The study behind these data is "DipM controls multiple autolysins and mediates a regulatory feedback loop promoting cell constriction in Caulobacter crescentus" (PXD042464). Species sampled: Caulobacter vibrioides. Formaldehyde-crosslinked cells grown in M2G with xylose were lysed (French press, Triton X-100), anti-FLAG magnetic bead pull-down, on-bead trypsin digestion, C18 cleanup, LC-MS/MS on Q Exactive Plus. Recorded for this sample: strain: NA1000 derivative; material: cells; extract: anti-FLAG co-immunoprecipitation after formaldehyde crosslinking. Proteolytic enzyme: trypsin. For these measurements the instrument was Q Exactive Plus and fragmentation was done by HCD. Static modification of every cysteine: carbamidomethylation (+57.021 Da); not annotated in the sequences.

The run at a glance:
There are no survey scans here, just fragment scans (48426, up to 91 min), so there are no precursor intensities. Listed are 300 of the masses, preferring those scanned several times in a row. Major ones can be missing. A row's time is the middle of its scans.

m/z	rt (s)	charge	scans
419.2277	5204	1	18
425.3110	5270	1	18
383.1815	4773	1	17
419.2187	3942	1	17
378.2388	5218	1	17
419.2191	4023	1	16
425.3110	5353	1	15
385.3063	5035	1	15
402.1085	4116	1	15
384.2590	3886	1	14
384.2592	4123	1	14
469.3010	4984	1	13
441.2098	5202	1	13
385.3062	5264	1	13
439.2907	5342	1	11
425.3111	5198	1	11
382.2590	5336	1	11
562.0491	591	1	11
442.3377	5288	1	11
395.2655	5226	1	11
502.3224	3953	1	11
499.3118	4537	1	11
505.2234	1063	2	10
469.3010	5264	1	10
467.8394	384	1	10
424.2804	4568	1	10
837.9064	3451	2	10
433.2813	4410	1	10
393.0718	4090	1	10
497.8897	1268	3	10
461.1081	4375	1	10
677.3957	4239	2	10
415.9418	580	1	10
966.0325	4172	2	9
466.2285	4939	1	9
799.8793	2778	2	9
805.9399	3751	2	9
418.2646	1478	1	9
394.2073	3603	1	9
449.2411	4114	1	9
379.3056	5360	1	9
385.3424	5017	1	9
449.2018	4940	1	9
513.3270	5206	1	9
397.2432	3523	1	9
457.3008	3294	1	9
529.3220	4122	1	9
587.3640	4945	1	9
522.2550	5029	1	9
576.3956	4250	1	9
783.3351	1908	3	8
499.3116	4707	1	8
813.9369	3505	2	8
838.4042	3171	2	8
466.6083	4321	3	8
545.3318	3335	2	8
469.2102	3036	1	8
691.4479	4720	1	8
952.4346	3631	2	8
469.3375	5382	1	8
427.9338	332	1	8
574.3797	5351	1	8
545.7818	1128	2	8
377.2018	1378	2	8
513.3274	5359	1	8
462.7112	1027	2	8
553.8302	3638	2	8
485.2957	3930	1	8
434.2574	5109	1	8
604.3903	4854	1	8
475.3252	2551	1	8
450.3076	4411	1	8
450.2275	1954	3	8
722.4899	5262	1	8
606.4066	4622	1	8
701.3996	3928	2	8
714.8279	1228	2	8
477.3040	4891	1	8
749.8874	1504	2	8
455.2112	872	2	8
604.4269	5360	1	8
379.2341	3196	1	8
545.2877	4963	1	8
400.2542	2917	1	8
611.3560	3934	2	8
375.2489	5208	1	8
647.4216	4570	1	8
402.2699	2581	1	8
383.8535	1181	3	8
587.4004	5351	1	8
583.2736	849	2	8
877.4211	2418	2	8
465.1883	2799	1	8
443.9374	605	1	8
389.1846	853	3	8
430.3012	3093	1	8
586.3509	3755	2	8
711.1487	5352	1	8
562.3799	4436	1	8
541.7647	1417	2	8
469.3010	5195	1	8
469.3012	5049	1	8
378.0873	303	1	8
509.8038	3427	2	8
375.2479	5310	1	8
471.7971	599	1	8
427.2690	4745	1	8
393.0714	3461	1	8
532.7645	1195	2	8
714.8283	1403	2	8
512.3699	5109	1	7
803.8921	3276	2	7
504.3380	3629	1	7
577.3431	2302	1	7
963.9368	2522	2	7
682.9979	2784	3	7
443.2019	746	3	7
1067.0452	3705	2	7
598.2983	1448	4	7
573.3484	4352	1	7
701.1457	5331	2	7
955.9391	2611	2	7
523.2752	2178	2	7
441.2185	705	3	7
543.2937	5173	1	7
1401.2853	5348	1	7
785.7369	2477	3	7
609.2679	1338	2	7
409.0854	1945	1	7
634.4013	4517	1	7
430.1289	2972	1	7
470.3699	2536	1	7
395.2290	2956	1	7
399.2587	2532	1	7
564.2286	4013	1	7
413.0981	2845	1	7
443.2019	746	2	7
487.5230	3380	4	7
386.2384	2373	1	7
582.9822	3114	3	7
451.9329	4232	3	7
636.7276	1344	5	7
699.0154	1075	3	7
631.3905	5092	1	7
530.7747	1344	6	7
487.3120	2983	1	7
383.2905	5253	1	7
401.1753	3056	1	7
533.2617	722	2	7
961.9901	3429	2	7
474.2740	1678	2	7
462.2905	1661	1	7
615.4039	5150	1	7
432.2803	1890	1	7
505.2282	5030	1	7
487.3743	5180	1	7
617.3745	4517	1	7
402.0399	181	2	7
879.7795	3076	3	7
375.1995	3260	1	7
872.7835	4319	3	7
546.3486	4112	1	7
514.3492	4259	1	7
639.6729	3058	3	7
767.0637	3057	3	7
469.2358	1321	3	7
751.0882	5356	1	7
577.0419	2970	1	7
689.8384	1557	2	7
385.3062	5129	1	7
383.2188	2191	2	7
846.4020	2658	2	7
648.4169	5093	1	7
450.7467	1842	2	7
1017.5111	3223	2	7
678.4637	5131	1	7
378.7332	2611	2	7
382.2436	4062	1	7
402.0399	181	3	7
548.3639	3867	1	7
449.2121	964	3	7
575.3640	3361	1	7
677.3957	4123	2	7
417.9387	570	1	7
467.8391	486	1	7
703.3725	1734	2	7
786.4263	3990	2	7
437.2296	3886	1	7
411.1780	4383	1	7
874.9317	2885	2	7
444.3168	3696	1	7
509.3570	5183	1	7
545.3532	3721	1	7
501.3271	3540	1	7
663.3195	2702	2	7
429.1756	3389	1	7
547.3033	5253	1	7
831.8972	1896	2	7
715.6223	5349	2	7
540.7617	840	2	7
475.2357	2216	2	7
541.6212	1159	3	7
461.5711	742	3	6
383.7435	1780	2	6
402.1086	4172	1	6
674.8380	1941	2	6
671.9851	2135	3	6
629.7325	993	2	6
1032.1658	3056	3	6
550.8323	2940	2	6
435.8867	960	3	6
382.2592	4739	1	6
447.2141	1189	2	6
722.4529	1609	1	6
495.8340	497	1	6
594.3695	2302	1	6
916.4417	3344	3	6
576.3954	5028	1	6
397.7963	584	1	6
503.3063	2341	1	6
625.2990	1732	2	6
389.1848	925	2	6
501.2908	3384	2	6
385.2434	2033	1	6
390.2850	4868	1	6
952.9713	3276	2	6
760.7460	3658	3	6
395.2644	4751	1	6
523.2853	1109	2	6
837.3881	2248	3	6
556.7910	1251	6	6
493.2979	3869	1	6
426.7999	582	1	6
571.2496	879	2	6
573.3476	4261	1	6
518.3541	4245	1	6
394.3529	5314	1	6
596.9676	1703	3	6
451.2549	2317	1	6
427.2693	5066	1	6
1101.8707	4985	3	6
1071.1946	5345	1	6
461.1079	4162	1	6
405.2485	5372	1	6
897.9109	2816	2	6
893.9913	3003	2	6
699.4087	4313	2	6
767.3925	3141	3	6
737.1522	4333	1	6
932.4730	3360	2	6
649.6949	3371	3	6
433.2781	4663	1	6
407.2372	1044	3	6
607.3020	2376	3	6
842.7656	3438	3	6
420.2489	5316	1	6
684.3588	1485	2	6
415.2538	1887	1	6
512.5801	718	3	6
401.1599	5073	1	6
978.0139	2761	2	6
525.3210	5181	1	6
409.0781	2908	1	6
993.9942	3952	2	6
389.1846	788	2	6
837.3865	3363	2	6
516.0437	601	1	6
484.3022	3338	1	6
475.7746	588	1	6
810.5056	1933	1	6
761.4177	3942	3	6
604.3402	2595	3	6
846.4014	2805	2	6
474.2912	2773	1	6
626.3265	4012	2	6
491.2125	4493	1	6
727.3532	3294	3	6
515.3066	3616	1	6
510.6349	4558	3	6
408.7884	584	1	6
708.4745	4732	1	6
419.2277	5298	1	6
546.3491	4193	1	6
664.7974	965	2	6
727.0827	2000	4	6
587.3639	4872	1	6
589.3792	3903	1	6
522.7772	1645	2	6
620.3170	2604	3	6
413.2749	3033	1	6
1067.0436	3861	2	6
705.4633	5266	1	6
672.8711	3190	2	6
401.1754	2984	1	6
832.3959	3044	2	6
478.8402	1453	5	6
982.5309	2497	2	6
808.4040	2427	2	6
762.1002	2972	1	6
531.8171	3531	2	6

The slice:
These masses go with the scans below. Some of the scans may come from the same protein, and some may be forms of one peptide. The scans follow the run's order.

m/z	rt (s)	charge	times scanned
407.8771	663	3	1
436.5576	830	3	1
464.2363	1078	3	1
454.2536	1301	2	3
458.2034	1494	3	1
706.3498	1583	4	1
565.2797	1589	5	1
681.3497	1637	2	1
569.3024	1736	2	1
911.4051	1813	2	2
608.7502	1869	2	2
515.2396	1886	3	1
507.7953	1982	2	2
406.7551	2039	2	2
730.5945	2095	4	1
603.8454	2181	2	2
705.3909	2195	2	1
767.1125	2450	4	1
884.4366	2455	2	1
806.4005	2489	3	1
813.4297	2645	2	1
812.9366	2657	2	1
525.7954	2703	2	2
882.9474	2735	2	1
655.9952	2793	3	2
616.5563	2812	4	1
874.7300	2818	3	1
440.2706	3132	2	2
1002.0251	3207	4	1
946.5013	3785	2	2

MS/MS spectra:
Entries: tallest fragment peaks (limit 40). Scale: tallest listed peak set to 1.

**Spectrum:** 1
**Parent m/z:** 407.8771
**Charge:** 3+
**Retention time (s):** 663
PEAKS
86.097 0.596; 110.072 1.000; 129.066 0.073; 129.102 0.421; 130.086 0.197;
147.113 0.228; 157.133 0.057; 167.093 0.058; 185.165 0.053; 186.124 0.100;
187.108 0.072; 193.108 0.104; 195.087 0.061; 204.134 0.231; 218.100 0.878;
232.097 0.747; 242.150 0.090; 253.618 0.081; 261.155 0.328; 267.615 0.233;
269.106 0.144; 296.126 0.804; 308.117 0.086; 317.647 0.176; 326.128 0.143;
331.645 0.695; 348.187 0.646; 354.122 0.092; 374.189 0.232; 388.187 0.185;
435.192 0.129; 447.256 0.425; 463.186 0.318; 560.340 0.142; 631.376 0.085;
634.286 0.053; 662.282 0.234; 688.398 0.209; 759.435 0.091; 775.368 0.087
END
Candidates:
1) HMGHAGAIVSGGK: 0.99
From: Succinate--CoA ligase [ADP-forming] subunit alpha (sucD, A0A0H3C3C4)
Interpreted peaks:
- imm L/I, 86.097
- imm H, 110.072
- internal AG, 129.066
- y1-H2O, 129.102
- y1-NH3, 130.086
- y1, 147.113
- internal GH-CO, 167.093
- y2-H2O, 186.124
- y2-NH3, 187.108
- internal GH, 195.087
- y2, 204.134
- b4^2+, 232.097
- internal GAI, 242.150
- y3, 261.155
- b5^2+, 267.615
- b2, 269.106
- b6^2+, 296.126
- b3-H2O, 308.117
- b3, 326.128
- b7^2+, 331.645
- y4, 348.187
- b8^2+, 388.187
- a4, 435.192
- y5, 447.256
- b4, 463.186
- y6, 560.340
- y7, 631.376
- a7, 634.286
- b7, 662.282
- y8, 688.398
- y9, 759.435
- b8, 775.368

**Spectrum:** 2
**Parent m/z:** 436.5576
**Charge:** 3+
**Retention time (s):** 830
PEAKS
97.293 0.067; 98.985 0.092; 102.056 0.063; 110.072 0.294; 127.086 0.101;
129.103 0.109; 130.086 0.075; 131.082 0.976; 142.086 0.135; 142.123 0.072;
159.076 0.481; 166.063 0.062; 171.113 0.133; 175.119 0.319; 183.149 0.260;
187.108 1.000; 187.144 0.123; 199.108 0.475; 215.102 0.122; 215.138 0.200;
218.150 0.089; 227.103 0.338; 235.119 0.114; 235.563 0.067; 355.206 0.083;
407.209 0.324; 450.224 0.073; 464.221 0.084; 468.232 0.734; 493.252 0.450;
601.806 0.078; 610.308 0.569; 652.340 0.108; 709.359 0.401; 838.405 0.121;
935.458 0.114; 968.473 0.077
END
Candidates:
1) SALTPEGPAEHAK: 0.99
From: Cold shock protein cspD (cspD, A0A0H3C7D5)
Interpreted peaks:
- imm E, 102.056
- imm H, 110.072
- y1-H2O, 129.103
- y1-NH3, 130.086
- a2, 131.082
- b2, 159.076
- y2, 218.150
- y3, 355.206
- y9^2+, 468.232
- y12-H2O^2+, 601.806
- y6, 652.340
- y7, 709.359
- y8, 838.405
- y9, 935.458

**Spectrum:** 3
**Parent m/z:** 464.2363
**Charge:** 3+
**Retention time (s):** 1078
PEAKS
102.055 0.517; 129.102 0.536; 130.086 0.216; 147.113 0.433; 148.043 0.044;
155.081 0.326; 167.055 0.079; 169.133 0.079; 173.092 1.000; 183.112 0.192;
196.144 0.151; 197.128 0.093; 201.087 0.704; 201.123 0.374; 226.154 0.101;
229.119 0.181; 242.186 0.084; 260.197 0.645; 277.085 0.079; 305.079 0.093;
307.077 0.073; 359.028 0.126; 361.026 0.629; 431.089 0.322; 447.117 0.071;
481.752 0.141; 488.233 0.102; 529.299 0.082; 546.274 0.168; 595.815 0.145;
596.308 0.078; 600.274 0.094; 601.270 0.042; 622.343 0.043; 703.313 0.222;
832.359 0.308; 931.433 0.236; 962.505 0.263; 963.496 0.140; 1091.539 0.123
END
Candidates:
1) AEVEGGYRPGDLK: 0.99
From: Outer membrane protein (CCNA_03609, A0A0H3CCM9)
Interpreted peaks:
- imm E, 102.055
- y1-H2O, 129.102
- y1-NH3, 130.086
- y1, 147.113
- internal PG, 155.081
- a2, 173.092
- b2, 201.087
- internal EV-CO, 201.123
- internal EV, 229.119
- y2-H2O, 242.186
- y2, 260.197
- y9^2+, 481.752
- y5, 529.299
- y10^2+, 546.274
- y11^2+, 595.815
- y9, 962.505
- y10, 1091.539

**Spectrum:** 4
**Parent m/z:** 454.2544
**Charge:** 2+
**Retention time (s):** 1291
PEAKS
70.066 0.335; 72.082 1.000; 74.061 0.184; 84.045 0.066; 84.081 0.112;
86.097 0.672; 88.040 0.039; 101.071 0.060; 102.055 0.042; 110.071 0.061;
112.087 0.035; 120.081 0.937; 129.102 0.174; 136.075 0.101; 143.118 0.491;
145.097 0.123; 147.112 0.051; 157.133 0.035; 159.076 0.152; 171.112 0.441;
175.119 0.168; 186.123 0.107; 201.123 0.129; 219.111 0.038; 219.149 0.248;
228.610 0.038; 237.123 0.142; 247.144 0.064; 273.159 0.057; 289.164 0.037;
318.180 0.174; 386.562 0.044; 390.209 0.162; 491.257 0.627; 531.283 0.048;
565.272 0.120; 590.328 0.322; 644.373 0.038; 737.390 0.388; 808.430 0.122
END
Candidates:
1) VAFVTGGTR: 0.99
From: Acetoacetyl-CoA reductase (CCNA_00545, A0A0H3C629)
Interpreted peaks:
- imm V, 72.082
- imm T, 74.061
- imm R-NH3, 112.087
- imm F, 120.081
- a2, 143.118
- internal TG, 159.076
- b2, 171.112
- y1, 175.119
- internal VT, 201.123
- internal AF, 219.111
- internal FV-CO, 219.149
- internal FV, 247.144
- b3, 318.180
- y4, 390.209
- y5, 491.257
- y6, 590.328
- y7, 737.390
- y8, 808.430

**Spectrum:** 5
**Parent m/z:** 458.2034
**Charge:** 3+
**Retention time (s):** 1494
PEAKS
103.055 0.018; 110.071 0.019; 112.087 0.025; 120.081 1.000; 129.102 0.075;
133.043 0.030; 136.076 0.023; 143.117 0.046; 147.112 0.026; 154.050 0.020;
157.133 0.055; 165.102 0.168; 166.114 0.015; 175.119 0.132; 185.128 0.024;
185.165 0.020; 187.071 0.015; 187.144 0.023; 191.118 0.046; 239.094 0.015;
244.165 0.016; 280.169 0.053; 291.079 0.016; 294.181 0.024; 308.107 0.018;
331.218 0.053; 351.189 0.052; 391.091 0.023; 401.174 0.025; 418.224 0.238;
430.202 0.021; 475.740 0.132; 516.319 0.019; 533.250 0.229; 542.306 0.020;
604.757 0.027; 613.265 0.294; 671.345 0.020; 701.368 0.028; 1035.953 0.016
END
Candidates:
1) FCDDFEVERR: 0.99
From: SapC surface layer protein (CCNA_00215, A0A0H3C4Q7)
Interpreted peaks:
- imm R-NH3, 112.087
- imm F, 120.081
- imm C(cam), 133.043
- y2^2+, 166.114
- y1, 175.119
- y4^2+, 280.169
- b2, 308.107
- y2, 331.218
- internal CDD, 391.091
- y6^2+, 418.224
- y7^2+, 475.740
- y8^2+, 533.250
- y4-NH3, 542.306
- y9-NH3^2+, 604.757
- y9^2+, 613.265
- y5-NH3, 671.345

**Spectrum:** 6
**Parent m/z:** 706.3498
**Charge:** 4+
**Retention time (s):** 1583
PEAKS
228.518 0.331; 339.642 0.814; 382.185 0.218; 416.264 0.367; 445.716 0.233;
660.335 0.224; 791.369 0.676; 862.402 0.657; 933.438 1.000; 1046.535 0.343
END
Candidates:
1) HM[+15.9949]GHAGAIVSGGKGGAEDKIAAMEDAGIR: 0.90
From: Succinate--CoA ligase [ADP-forming] subunit alpha (sucD, A0A0H3C3C4)
Interpreted peaks:
- b7^2+, 339.642
- y4, 416.264
- b9^2+, 445.716
- y6, 660.335
- b8, 791.369
- y8, 862.402
- y9, 933.438
- y10, 1046.535

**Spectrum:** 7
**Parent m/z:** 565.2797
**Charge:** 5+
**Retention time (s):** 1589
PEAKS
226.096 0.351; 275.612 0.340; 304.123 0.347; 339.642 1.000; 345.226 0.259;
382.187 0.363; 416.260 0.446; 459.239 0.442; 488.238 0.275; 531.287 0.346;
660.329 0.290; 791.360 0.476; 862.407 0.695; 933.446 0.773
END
The same neutral mass as scan 6, at another charge and at about the same time. Recurring here: scan 6's b7^2+, b8, y4, y6, y8 and y9.
Candidates:
1) HM[+15.9949]GHAGAIVSGGKGGAEDKIAAMEDAGIR: 0.90
From: Succinate--CoA ligase [ADP-forming] subunit alpha (sucD, A0A0H3C3C4)
Interpreted peaks:
- b5^2+, 275.612
- b6^2+, 304.123
- b7^2+, 339.642
- y3, 345.226
- y4, 416.260
- y5, 531.287
- y6, 660.329
- b8, 791.360
- y8, 862.407
- y9, 933.446

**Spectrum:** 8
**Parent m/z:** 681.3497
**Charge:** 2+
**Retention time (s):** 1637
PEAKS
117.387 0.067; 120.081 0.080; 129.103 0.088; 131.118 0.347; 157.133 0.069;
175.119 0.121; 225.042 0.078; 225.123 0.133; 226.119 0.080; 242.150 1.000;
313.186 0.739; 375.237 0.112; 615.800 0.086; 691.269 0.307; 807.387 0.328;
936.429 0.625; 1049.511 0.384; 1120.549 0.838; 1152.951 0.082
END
Candidates:
1) LQAIETSEDSLR: 0.99
From: DNA repair protein RecN (CCNA_02062, A0A0H3C835)
Interpreted peaks:
- y1, 175.119
- b2-NH3, 225.123
- b2, 242.150
- b3, 313.186
- y3, 375.237
- y11-H2O^2+, 615.800
- y7, 807.387
- y8, 936.429
- y9, 1049.511
- y10, 1120.549

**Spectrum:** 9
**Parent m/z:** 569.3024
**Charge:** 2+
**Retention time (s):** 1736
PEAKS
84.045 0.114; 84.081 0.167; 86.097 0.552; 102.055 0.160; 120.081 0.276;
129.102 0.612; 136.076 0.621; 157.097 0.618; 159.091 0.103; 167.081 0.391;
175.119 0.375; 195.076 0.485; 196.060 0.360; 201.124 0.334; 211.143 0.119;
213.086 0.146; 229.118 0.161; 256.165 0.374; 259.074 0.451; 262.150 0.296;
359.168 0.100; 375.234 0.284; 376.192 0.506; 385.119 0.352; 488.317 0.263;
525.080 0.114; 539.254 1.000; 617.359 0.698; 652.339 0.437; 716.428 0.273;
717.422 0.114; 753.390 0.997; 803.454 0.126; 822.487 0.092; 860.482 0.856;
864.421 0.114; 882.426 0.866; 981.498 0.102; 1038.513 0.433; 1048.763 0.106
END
Candidates:
1) VGVETLYSGGR: 0.90
From: Stomatin/prohibitin-related protein (CCNA_02619, A0A0H3CA87)
Interpreted peaks:
- imm E-H2O, 84.045
- imm L/I, 86.097
- imm E, 102.055
- a2, 129.102
- imm Y, 136.076
- b2, 157.097
- y1, 175.119
- internal VE-CO, 201.124
- internal VE, 229.118
- b3, 256.165
- y4-NH3, 359.168
- y4, 376.192
- y5, 539.254
- y6, 652.339
- y7, 753.390
- y8-H2O, 864.421
- y8, 882.426
- y9, 981.498
- y10, 1038.513

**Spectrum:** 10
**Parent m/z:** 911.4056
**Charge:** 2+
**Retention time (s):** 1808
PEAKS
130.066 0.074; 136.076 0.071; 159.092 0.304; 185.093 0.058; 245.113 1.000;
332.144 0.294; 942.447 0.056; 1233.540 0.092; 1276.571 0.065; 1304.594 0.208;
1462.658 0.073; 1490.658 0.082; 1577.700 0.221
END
Candidates:
1) GGERPAATSDYQAWSPE: 0.90
From: NADH dehydrogenase (CCNA_01964, A0A0H3C8M7)
Interpreted peaks:
- imm Y, 136.076
- imm W, 159.092
- internal SP, 185.093
- y2, 245.113
- y3, 332.144
- b12, 1233.540
- b13, 1304.594
- b14, 1490.658
- b15, 1577.700

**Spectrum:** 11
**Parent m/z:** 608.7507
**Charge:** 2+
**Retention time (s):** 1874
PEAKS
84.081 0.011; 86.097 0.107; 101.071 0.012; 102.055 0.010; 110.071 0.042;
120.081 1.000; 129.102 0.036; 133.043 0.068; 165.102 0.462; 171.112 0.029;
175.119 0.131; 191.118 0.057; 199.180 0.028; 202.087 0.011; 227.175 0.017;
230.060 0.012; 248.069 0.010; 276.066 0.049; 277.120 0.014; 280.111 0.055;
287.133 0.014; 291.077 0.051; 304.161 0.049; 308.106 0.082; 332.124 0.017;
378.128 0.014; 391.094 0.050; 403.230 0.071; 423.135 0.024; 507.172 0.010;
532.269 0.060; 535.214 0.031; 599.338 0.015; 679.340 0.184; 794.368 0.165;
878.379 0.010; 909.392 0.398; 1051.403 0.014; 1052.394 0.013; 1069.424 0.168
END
Against scan 5, this peptide measures about 156.10 Da lighter. Recurring here: scan 5's b2 and y1. Shifted by that mass, divided by the ion's charge: scan 5's y9^2+ to 535.214 (y8^2+ here).
Candidates:
1) FCDDFEVER: 0.99
From: SapC surface layer protein (CCNA_00215, A0A0H3C4Q7)
Interpreted peaks:
- imm E, 102.055
- imm F, 120.081
- imm C(cam), 133.043
- y1, 175.119
- internal CD-CO, 248.069
- internal CD, 276.066
- internal FE, 277.120
- a2, 280.111
- y2-NH3, 287.133
- y2, 304.161
- b2, 308.106
- internal DDF, 378.128
- internal CDD, 391.094
- y3, 403.230
- b3, 423.135
- internal DDFE, 507.172
- y4, 532.269
- y8^2+, 535.214
- y5, 679.340
- y6, 794.368
- y7, 909.392
- y8-NH3, 1052.394
- y8, 1069.424

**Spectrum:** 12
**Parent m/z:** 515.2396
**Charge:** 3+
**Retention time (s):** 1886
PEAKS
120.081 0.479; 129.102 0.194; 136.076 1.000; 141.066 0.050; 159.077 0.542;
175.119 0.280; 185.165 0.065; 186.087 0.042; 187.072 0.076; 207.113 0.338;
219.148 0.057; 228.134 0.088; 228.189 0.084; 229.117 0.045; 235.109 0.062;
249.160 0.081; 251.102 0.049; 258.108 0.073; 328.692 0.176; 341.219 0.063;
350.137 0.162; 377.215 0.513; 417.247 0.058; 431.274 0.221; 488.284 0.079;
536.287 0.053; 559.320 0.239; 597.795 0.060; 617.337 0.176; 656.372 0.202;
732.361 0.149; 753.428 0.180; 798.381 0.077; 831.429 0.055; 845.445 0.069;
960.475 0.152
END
Candidates:
1) DAYSFDLDADGARK: 0.99
From: Proline--tRNA ligase (proS, B8GWT1)
Interpreted peaks:
- imm F, 120.081
- y1-H2O, 129.102
- imm Y, 136.076
- a2, 159.077
- b2, 187.072
- internal AY-CO, 207.113
- internal DL, 229.117
- internal AY, 235.109
- internal YS, 251.102
- b3, 350.137
- y4, 431.274
- y11^2+, 597.795
- y6, 617.337
- y7, 732.361
- y8, 845.445
- y9, 960.475
Further peaks fit a co-eluting peptide: IVQELESGQAALER, charge 3, m/z 514.94; its peaks: y1 175.119, b3 341.219, y3 417.247, y4 488.284, y5 559.320, y8 831.429

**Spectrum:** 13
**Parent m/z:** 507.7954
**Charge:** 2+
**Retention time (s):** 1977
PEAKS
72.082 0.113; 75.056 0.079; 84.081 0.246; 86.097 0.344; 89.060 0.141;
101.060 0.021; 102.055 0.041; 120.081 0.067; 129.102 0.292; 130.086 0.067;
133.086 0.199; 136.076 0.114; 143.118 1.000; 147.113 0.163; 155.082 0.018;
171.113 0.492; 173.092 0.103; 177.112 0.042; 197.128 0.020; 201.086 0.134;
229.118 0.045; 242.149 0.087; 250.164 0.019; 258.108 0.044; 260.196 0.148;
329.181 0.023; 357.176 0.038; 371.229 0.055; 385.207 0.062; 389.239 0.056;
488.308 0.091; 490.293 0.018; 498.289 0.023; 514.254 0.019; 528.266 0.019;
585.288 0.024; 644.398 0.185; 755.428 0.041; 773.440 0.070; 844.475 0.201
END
Candidates:
1) GIAEGVVEIK: 0.99
From: Proline--tRNA ligase (proS, B8GWT1)
Interpreted peaks:
- imm V, 72.082
- imm K-NH3, 84.081
- imm L/I, 86.097
- imm E, 102.055
- y1-H2O, 129.102
- y1-NH3, 130.086
- a2, 143.118
- y1, 147.113
- b2, 171.113
- internal AE-CO, 173.092
- internal AE, 201.086
- internal VE, 229.118
- b3, 242.149
- internal AEG, 258.108
- y2, 260.196
- internal AEGV, 357.176
- y3-H2O, 371.229
- internal EGVV, 385.207
- y3, 389.239
- y4, 488.308
- y6, 644.398
- y7-H2O, 755.428
- y7, 773.440
- y8, 844.475

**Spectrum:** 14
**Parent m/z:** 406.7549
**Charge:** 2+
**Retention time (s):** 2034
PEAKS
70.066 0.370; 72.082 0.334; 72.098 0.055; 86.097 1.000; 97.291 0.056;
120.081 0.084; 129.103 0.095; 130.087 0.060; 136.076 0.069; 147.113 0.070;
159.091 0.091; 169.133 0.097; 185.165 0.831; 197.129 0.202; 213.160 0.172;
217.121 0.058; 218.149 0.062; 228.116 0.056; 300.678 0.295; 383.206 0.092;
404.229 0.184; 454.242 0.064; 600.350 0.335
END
Candidates:
1) IVPVWAK: 0.98
From: Uncharacterized protein (CCNA_02565, A0A0H3CAU9)
Interpreted peaks:
- imm P, 70.066
- imm V, 72.082
- imm L/I, 86.097
- y1-H2O, 129.103
- y1-NH3, 130.087
- y1, 147.113
- imm W, 159.091
- internal VP-CO, 169.133
- a2, 185.165
- internal VP, 197.129
- b2, 213.160
- y2, 218.149
- y5^2+, 300.678
- internal PVW, 383.206
- y3, 404.229
- internal PVWA, 454.242
- y5, 600.350

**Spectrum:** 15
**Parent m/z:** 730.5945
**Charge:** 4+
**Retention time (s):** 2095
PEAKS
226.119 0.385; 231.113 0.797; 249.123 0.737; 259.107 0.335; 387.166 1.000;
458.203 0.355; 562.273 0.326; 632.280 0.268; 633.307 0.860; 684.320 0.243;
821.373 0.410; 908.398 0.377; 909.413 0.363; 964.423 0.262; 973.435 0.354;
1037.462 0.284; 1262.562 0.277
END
Candidates:
1) EFQAQELKPEDKVDPQESGMASNWR: 0.90
From: Uncharacterized protein (CCNA_02565, A0A0H3CAU9)
Interpreted peaks:
- internal PQ, 226.119
- a2, 249.123
- b2-H2O, 259.107
- b3-H2O, 387.166
- b4-H2O, 458.203
- y4, 562.273
- y5, 633.307
- internal PEDKVD, 684.320
- y7, 821.373
- y8, 908.398
- y17-H2O^2+, 964.423
- y17^2+, 973.435
- y9, 1037.462
- y11, 1262.562

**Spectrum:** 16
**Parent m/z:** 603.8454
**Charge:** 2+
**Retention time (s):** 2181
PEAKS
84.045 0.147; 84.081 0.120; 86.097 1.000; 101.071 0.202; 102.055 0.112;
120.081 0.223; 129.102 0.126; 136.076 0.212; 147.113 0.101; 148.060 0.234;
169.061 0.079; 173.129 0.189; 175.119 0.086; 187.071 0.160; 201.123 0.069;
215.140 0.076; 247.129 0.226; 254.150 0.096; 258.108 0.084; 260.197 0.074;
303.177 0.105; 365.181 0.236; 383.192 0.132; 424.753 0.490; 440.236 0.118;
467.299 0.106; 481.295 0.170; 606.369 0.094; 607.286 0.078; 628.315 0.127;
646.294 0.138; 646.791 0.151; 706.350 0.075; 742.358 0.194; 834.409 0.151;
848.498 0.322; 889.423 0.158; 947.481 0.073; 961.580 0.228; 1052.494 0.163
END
Candidates:
1) RTDSFVQILK: 0.99
From: SapC surface layer protein (CCNA_00215, A0A0H3C4Q7)
Interpreted peaks:
- imm Q-NH3, 84.045
- imm K-NH3, 84.081
- imm L/I, 86.097
- imm Q, 101.071
- imm F, 120.081
- y1-H2O, 129.102
- y1, 147.113
- y2, 260.197
- b5, 607.286
- b6, 706.350
- b7, 834.409

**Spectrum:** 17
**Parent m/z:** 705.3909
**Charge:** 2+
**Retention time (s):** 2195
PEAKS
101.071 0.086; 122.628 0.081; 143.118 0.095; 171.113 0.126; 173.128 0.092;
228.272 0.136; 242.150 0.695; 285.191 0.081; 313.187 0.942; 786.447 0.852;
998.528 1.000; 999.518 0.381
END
Candidates:
1) AVAAVPDPVGVATSR: 0.90
From: Gamma-glutamyl phosphate reductase (proA, Q9A2X6)
Interpreted peaks:
- a2, 143.118
- b2, 171.113
- b3, 242.150
- a4, 285.191
- b4, 313.187
- y8, 786.447
- y10, 998.528

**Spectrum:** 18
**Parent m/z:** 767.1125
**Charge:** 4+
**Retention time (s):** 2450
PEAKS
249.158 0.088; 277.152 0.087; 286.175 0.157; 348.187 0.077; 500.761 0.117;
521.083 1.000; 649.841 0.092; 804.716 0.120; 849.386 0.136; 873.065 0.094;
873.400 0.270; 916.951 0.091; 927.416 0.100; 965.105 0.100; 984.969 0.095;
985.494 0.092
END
Candidates:
1) TALYAATEEM[+15.9949]HDEAAFNALPEGDRLSAR: 0.90
From: Proline--tRNA ligase (proS, B8GWT1)
Interpreted peaks:
- b3, 286.175
- y9^2+, 500.761
- y12^2+, 649.841
- y23^3+, 849.386
- y24^3+, 873.065
- y24^3+ iso1, 873.400
- y25^3+, 927.416
- y26^3+, 965.105
- y18^2+, 984.969

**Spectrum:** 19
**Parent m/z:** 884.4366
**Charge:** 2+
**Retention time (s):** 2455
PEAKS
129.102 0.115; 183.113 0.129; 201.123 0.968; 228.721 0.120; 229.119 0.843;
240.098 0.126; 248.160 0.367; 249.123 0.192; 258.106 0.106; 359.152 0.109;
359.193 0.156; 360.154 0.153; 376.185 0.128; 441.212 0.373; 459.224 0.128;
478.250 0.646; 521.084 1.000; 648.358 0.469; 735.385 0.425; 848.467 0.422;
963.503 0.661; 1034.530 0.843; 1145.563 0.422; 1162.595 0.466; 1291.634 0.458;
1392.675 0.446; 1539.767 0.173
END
Candidates: none found

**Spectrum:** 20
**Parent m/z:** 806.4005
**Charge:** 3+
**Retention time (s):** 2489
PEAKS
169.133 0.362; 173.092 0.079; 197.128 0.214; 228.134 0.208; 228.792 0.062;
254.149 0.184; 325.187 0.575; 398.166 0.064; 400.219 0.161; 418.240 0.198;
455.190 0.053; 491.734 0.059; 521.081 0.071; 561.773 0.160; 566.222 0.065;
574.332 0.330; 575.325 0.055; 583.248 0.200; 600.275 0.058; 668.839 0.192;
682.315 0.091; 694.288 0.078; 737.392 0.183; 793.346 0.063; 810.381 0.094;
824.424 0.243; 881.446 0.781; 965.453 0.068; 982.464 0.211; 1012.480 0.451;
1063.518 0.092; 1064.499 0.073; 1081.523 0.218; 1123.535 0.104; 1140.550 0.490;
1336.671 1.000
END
Candidates:
1) ATVQGPDGQQVPVQMGSYGVGVSR: 0.90
From: Proline--tRNA ligase (proS, B8GWT1)
Interpreted peaks:
- internal VP-CO, 169.133
- b2, 173.092
- internal VP, 197.128
- internal VQ, 228.134
- b3-H2O, 254.149
- internal QVP, 325.187
- internal QGPD, 398.166
- b4, 400.219
- y4, 418.240
- y11-H2O^2+, 561.773
- y6, 574.332
- y13^2+, 668.839
- y7, 737.392
- y8, 824.424
- y9, 881.446
- b10, 982.464
- y10, 1012.480
- b11-H2O, 1063.518
- b11-NH3, 1064.499
- b11, 1081.523
- y11-NH3, 1123.535
- y11, 1140.550
- y13, 1336.671

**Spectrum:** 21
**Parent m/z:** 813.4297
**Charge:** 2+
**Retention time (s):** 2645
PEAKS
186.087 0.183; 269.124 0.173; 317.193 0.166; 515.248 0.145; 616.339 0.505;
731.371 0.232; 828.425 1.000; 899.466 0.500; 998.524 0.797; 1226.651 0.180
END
Candidates:
1) GQTLDIVAPN[+0.9840]GLEAAR: 0.99
From: Probable cytosol aminopeptidase (pepA, Q9A7M9)
Interpreted peaks:
- b2, 186.087
- b3-H2O, 269.124
- y3, 317.193
- b5, 515.248
- y6, 616.339
- y7, 731.371
- y8, 828.425
- y9, 899.466
- y10, 998.524
- y12, 1226.651

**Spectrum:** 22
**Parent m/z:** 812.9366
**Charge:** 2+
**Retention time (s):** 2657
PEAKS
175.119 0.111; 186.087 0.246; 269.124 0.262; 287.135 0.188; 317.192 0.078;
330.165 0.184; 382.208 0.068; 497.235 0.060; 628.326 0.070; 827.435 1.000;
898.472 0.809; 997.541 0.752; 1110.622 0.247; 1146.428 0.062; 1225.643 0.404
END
Compared with scan 21, the neutral mass is about 0.99 Da lighter. The peaks in common include that scan's b2 and y3. Shifted by that mass: scan 21's y8 to 827.435, y9 to 898.472, y10 to 997.541, y12 to 1225.643.
Candidates:
1) GQTLDIVAPNGLEAAR: 0.99
From: Probable cytosol aminopeptidase (pepA, Q9A7M9)
Interpreted peaks:
- y1, 175.119
- b2, 186.087
- b3-H2O, 269.124
- b3, 287.135
- y3, 317.192
- internal TLD, 330.165
- b4-H2O, 382.208
- b5-H2O, 497.235
- b6, 628.326
- y8, 827.435
- y9, 898.472
- y10, 997.541
- y11, 1110.622
- y12, 1225.643

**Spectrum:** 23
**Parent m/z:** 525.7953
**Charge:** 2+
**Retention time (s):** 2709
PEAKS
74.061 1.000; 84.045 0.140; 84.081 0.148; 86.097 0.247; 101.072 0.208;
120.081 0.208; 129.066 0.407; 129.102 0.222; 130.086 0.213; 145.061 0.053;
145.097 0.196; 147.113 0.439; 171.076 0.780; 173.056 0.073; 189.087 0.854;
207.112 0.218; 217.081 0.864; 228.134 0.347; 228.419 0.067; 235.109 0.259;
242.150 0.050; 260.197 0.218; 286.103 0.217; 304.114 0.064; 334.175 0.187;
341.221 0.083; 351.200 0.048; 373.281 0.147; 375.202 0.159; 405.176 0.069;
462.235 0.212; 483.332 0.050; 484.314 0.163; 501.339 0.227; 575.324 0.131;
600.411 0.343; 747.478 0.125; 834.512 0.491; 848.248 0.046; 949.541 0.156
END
Candidates:
1) TDSFVQILK: 0.99
From: SapC surface layer protein (CCNA_00215, A0A0H3C4Q7)
Interpreted peaks:
- a1, 74.061
- imm Q-NH3, 84.045
- imm K-NH3, 84.081
- imm L/I, 86.097
- imm Q, 101.072
- imm F, 120.081
- y1-H2O, 129.102
- y1-NH3, 130.086
- y1, 147.113
- a2, 189.087
- internal SF-CO, 207.112
- b2, 217.081
- internal VQ, 228.134
- internal SF, 235.109
- internal QI, 242.150
- y2, 260.197
- b3-H2O, 286.103
- b3, 304.114
- internal SFV, 334.175
- internal VQI, 341.221
- y3, 373.281
- internal FVQ, 375.202
- internal SFVQ, 462.235
- y4-H2O, 483.332
- y4-NH3, 484.314
- y4, 501.339
- y5, 600.411
- y6, 747.478
- y7, 834.512
- y8, 949.541

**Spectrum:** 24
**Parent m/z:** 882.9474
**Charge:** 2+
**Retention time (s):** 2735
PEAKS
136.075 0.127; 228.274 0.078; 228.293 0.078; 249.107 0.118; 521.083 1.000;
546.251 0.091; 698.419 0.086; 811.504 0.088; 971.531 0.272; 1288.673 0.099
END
Candidates:
1) KGVTVNVICPGYIDTE: 0.90
From: Acetoacetyl-CoA reductase (CCNA_00545, A0A0H3C629)
Interpreted peaks:
- imm Y, 136.075
- y2, 249.107
- b7, 698.419
- b8, 811.504
- b9, 971.531
- b12, 1288.673

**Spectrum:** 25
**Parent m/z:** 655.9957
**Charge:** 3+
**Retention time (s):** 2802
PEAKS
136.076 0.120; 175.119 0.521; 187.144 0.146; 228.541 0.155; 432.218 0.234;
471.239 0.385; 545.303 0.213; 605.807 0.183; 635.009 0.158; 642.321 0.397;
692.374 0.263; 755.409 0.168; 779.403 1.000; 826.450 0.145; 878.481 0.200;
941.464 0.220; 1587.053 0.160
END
Candidates:
1) LGRGEEIADM[+15.9949]VSFLAGER: 0.99
From: Acetoacetyl-CoA reductase (CCNA_00545, A0A0H3C629)
Interpreted peaks:
- y1, 175.119
- y4, 432.218
- b9^2+, 471.239
- y5, 545.303
- b6, 642.321
- y6, 692.374
- b7, 755.409
- y7, 779.403
- b8, 826.450
- y8, 878.481
- b9, 941.464

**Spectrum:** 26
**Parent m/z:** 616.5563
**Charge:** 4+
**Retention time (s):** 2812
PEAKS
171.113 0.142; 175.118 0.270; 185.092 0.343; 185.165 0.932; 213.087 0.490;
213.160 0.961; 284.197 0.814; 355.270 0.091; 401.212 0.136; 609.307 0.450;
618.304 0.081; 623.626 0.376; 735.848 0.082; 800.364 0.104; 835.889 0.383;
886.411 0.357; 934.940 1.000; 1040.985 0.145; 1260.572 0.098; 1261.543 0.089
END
Candidates:
1) LVAVPDPTAEADRAWFDAHPER: 0.99
From: Uncharacterized protein (CCNA_01135, A0A0H3C776)
Interpreted peaks:
- internal VA, 171.113
- y1, 175.118
- internal PD-CO, 185.092
- a2, 185.165
- internal PD, 213.087
- b2, 213.160
- b3, 284.197
- y3, 401.212
- y5, 609.307
- y16^3+, 623.626
- y12^2+, 735.848
- y13^2+, 800.364
- y14^2+, 835.889
- y15^2+, 886.411
- y16^2+, 934.940
- y18^2+, 1040.985

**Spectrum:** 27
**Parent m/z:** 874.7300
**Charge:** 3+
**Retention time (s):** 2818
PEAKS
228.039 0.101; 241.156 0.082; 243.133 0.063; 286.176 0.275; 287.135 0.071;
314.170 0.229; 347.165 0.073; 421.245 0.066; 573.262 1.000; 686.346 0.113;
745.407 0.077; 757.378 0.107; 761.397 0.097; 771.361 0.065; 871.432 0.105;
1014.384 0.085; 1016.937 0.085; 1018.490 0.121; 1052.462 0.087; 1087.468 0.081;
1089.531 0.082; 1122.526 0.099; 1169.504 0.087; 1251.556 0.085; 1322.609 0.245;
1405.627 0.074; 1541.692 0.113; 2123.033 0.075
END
Candidates:
1) TALYAATEEMHDEAAFNALPEGDR: 0.90
From: Proline--tRNA ligase (proS, B8GWT1)
Interpreted peaks:
- b3, 286.176
- y5^2+, 287.135
- y3, 347.165
- y5, 573.262
- y6, 686.346
- y7, 757.378
- y14^2+, 771.361
- y8, 871.432
- b19-NH3^2+, 1016.937
- y9, 1018.490
- y20^2+, 1087.468
- y10, 1089.531
- y14, 1541.692
Further peaks fit a co-eluting peptide: EIAIAETEMPGLM[+15.9949]ATR, charge 2, m/z 874.93; its peaks: b2 243.133, b3 314.170, y7 761.397, y10 1122.526, y12 1322.609

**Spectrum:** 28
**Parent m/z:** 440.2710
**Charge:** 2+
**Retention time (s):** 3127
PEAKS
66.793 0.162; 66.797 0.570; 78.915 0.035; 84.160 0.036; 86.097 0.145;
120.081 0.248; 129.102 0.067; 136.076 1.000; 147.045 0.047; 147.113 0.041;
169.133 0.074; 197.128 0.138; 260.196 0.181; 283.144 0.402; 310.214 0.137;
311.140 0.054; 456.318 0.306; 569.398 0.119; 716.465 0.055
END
Candidates:
1) YFLPVLK: 0.99
From: Proline--tRNA ligase (proS, B8GWT1)
Interpreted peaks:
- imm L/I, 86.097
- imm F, 120.081
- y1-H2O, 129.102
- imm Y, 136.076
- y1, 147.113
- internal PV-CO, 169.133
- internal PV, 197.128
- y2, 260.196
- a2, 283.144
- internal LPV, 310.214
- b2, 311.140
- y4, 456.318
- y5, 569.398
- y6, 716.465

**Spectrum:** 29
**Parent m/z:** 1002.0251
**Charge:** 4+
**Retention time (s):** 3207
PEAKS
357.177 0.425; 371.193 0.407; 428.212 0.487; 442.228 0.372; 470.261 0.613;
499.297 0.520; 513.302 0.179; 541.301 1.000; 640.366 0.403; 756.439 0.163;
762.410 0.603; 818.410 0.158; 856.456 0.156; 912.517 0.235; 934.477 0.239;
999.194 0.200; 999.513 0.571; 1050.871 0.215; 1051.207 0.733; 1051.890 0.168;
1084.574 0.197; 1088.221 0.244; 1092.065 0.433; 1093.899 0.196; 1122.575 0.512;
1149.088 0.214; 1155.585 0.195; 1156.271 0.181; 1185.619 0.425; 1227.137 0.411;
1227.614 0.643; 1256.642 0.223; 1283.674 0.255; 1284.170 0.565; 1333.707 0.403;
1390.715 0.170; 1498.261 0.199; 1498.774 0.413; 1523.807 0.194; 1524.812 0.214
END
Candidates:
1) AVADALVSQGVSQNVLGVDWKGESAPAVATGDGVKEPLNR: 0.90
From: Outer membrane protein (CCNA_03609, A0A0H3CCM9)
Interpreted peaks:
- b4, 357.177
- internal ADAL, 371.193
- b5, 428.212
- y4, 499.297
- a6, 513.302
- b6, 541.301
- b7, 640.366
- y6, 756.439
- y15^2+, 762.410
- y24^3+, 818.410
- y8, 912.517
- y19^2+, 934.477
- y31^3+, 1050.871
- y31^3+ iso1, 1051.207
- y10, 1084.574
- y33^3+, 1122.575
- y22^2+, 1149.088
- y34^3+, 1155.585
- y11, 1185.619
- y24^2+, 1227.137
- y12, 1256.642
- y25^2+, 1283.674
- y25^2+ iso1, 1284.170
- y15, 1523.807
- y15 iso1, 1524.812

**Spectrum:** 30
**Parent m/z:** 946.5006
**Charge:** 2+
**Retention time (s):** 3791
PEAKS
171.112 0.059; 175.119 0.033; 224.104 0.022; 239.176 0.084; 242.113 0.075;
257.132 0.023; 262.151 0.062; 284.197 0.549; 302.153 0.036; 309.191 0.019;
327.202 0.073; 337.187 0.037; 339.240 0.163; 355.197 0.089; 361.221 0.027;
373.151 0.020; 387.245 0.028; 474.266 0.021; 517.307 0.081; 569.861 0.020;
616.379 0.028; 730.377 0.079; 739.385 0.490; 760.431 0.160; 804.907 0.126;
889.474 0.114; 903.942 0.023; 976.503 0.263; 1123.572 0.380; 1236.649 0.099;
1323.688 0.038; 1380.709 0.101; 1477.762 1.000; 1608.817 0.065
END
Candidates:
1) IGIMPGSIFSEGSVGVVSR: 0.99
From: Succinate--CoA ligase [ADP-forming] subunit alpha (sucD, A0A0H3C3C4)
Interpreted peaks:
- b2, 171.112
- y1, 175.119
- internal PGS-H2O, 224.104
- internal PGS, 242.113
- y2, 262.151
- b3, 284.197
- internal GIM, 302.153
- internal PGSI, 355.197
- y3, 361.221
- internal MPGS, 373.151
- y5, 517.307
- y6, 616.379
- y15-H2O^2+, 730.377
- y15^2+, 739.385
- y8, 760.431
- y16^2+, 804.907
- y9, 889.474
- y10, 976.503
- y11, 1123.572
- y12, 1236.649
- y13, 1323.688
- y14, 1380.709
- y15, 1477.762
- y16, 1608.817

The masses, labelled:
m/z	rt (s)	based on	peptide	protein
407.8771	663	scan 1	HMGHAGAIVSGGK	sucD
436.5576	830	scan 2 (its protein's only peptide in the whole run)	SALTPEGPAEHAK	cspD (rests on one peptide)
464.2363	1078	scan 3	AEVEGGYRPGDLK	Outer membrane protein (A0A0H3CCM9)
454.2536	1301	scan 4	VAFVTGGTR	Acetoacetyl-CoA reductase (A0A0H3C629)
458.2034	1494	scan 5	FCDDFEVERR	SapC surface layer protein (A0A0H3C4Q7)
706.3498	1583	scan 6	HM[+15.9949]GHAGAIVSGGKGGAEDKIAAMEDAGIR	sucD
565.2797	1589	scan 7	HM[+15.9949]GHAGAIVSGGKGGAEDKIAAMEDAGIR	sucD
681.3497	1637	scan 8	LQAIETSEDSLR	DNA repair protein RecN (A0A0H3C835)
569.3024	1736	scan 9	VGVETLYSGGR	Stomatin/prohibitin-related protein (A0A0H3CA87)
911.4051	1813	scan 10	GGERPAATSDYQAWSPE	NADH dehydrogenase (A0A0H3C8M7)
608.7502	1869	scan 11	FCDDFEVER	SapC surface layer protein (A0A0H3C4Q7)
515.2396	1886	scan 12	DAYSFDLDADGARK	proS
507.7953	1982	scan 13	GIAEGVVEIK	proS
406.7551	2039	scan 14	IVPVWAK	Uncharacterized protein (A0A0H3CAU9)
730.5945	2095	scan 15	EFQAQELKPEDKVDPQESGMASNWR	Uncharacterized protein (A0A0H3CAU9)
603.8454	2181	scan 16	RTDSFVQILK	SapC surface layer protein (A0A0H3C4Q7)
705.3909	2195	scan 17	AVAAVPDPVGVATSR	proA
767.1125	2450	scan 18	TALYAATEEM[+15.9949]HDEAAFNALPEGDRLSAR	proS
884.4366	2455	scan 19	unlabelled	-
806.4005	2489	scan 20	ATVQGPDGQQVPVQMGSYGVGVSR	proS
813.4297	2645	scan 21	GQTLDIVAPN[+0.9840]GLEAAR	pepA
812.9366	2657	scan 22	GQTLDIVAPNGLEAAR	pepA
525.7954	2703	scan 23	TDSFVQILK	SapC surface layer protein (A0A0H3C4Q7)
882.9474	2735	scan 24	KGVTVNVICPGYIDTE	Acetoacetyl-CoA reductase (A0A0H3C629)
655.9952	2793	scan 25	LGRGEEIADM[+15.9949]VSFLAGER	Acetoacetyl-CoA reductase (A0A0H3C629)
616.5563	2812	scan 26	LVAVPDPTAEADRAWFDAHPER	Uncharacterized protein (A0A0H3C776)
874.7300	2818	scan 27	TALYAATEEMHDEAAFNALPEGDR	proS
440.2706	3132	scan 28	YFLPVLK	proS
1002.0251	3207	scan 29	AVADALVSQGVSQNVLGVDWKGESAPAVATGDGVKEPLNR	Outer membrane protein (A0A0H3CCM9)
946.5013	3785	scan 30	IGIMPGSIFSEGSVGVVSR	sucD

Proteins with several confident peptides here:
- Scans 1, 6, 7 and 30: 3 peptides of Succinate--CoA ligase [ADP-forming] subunit alpha (sucD, A0A0H3C3C4). These scans cover residues 135-153 and 248-276 of its 294 residues.
- Scans 3 and 29: 2 peptides of Outer membrane protein (CCNA_03609, A0A0H3CCM9). These scans cover residues 81-93 and 354-393 of its 401 residues.
- Scans 4, 24 and 25: 3 peptides of Acetoacetyl-CoA reductase (CCNA_00545, A0A0H3C629). These scans cover residues 4-12, 168-183 and 205-222 of its 240 residues.
- Scans 5, 11, 16 and 23: 4 peptides of SapC surface layer protein (CCNA_00215, A0A0H3C4Q7). These scans cover residues 156-175 of its 262 residues.
- Scans 12, 13, 18, 20, 27 and 28: 6 peptides of Proline--tRNA ligase (proS, B8GWT1). These scans cover residues 6-12, 159-172, 252-279, 299-322 and 409-418 of its 443 residues.
- Scans 14 and 15: 2 peptides of Uncharacterized protein (CCNA_02565, A0A0H3CAU9). These scans cover residues 26-32 and 49-73 of its 183 residues.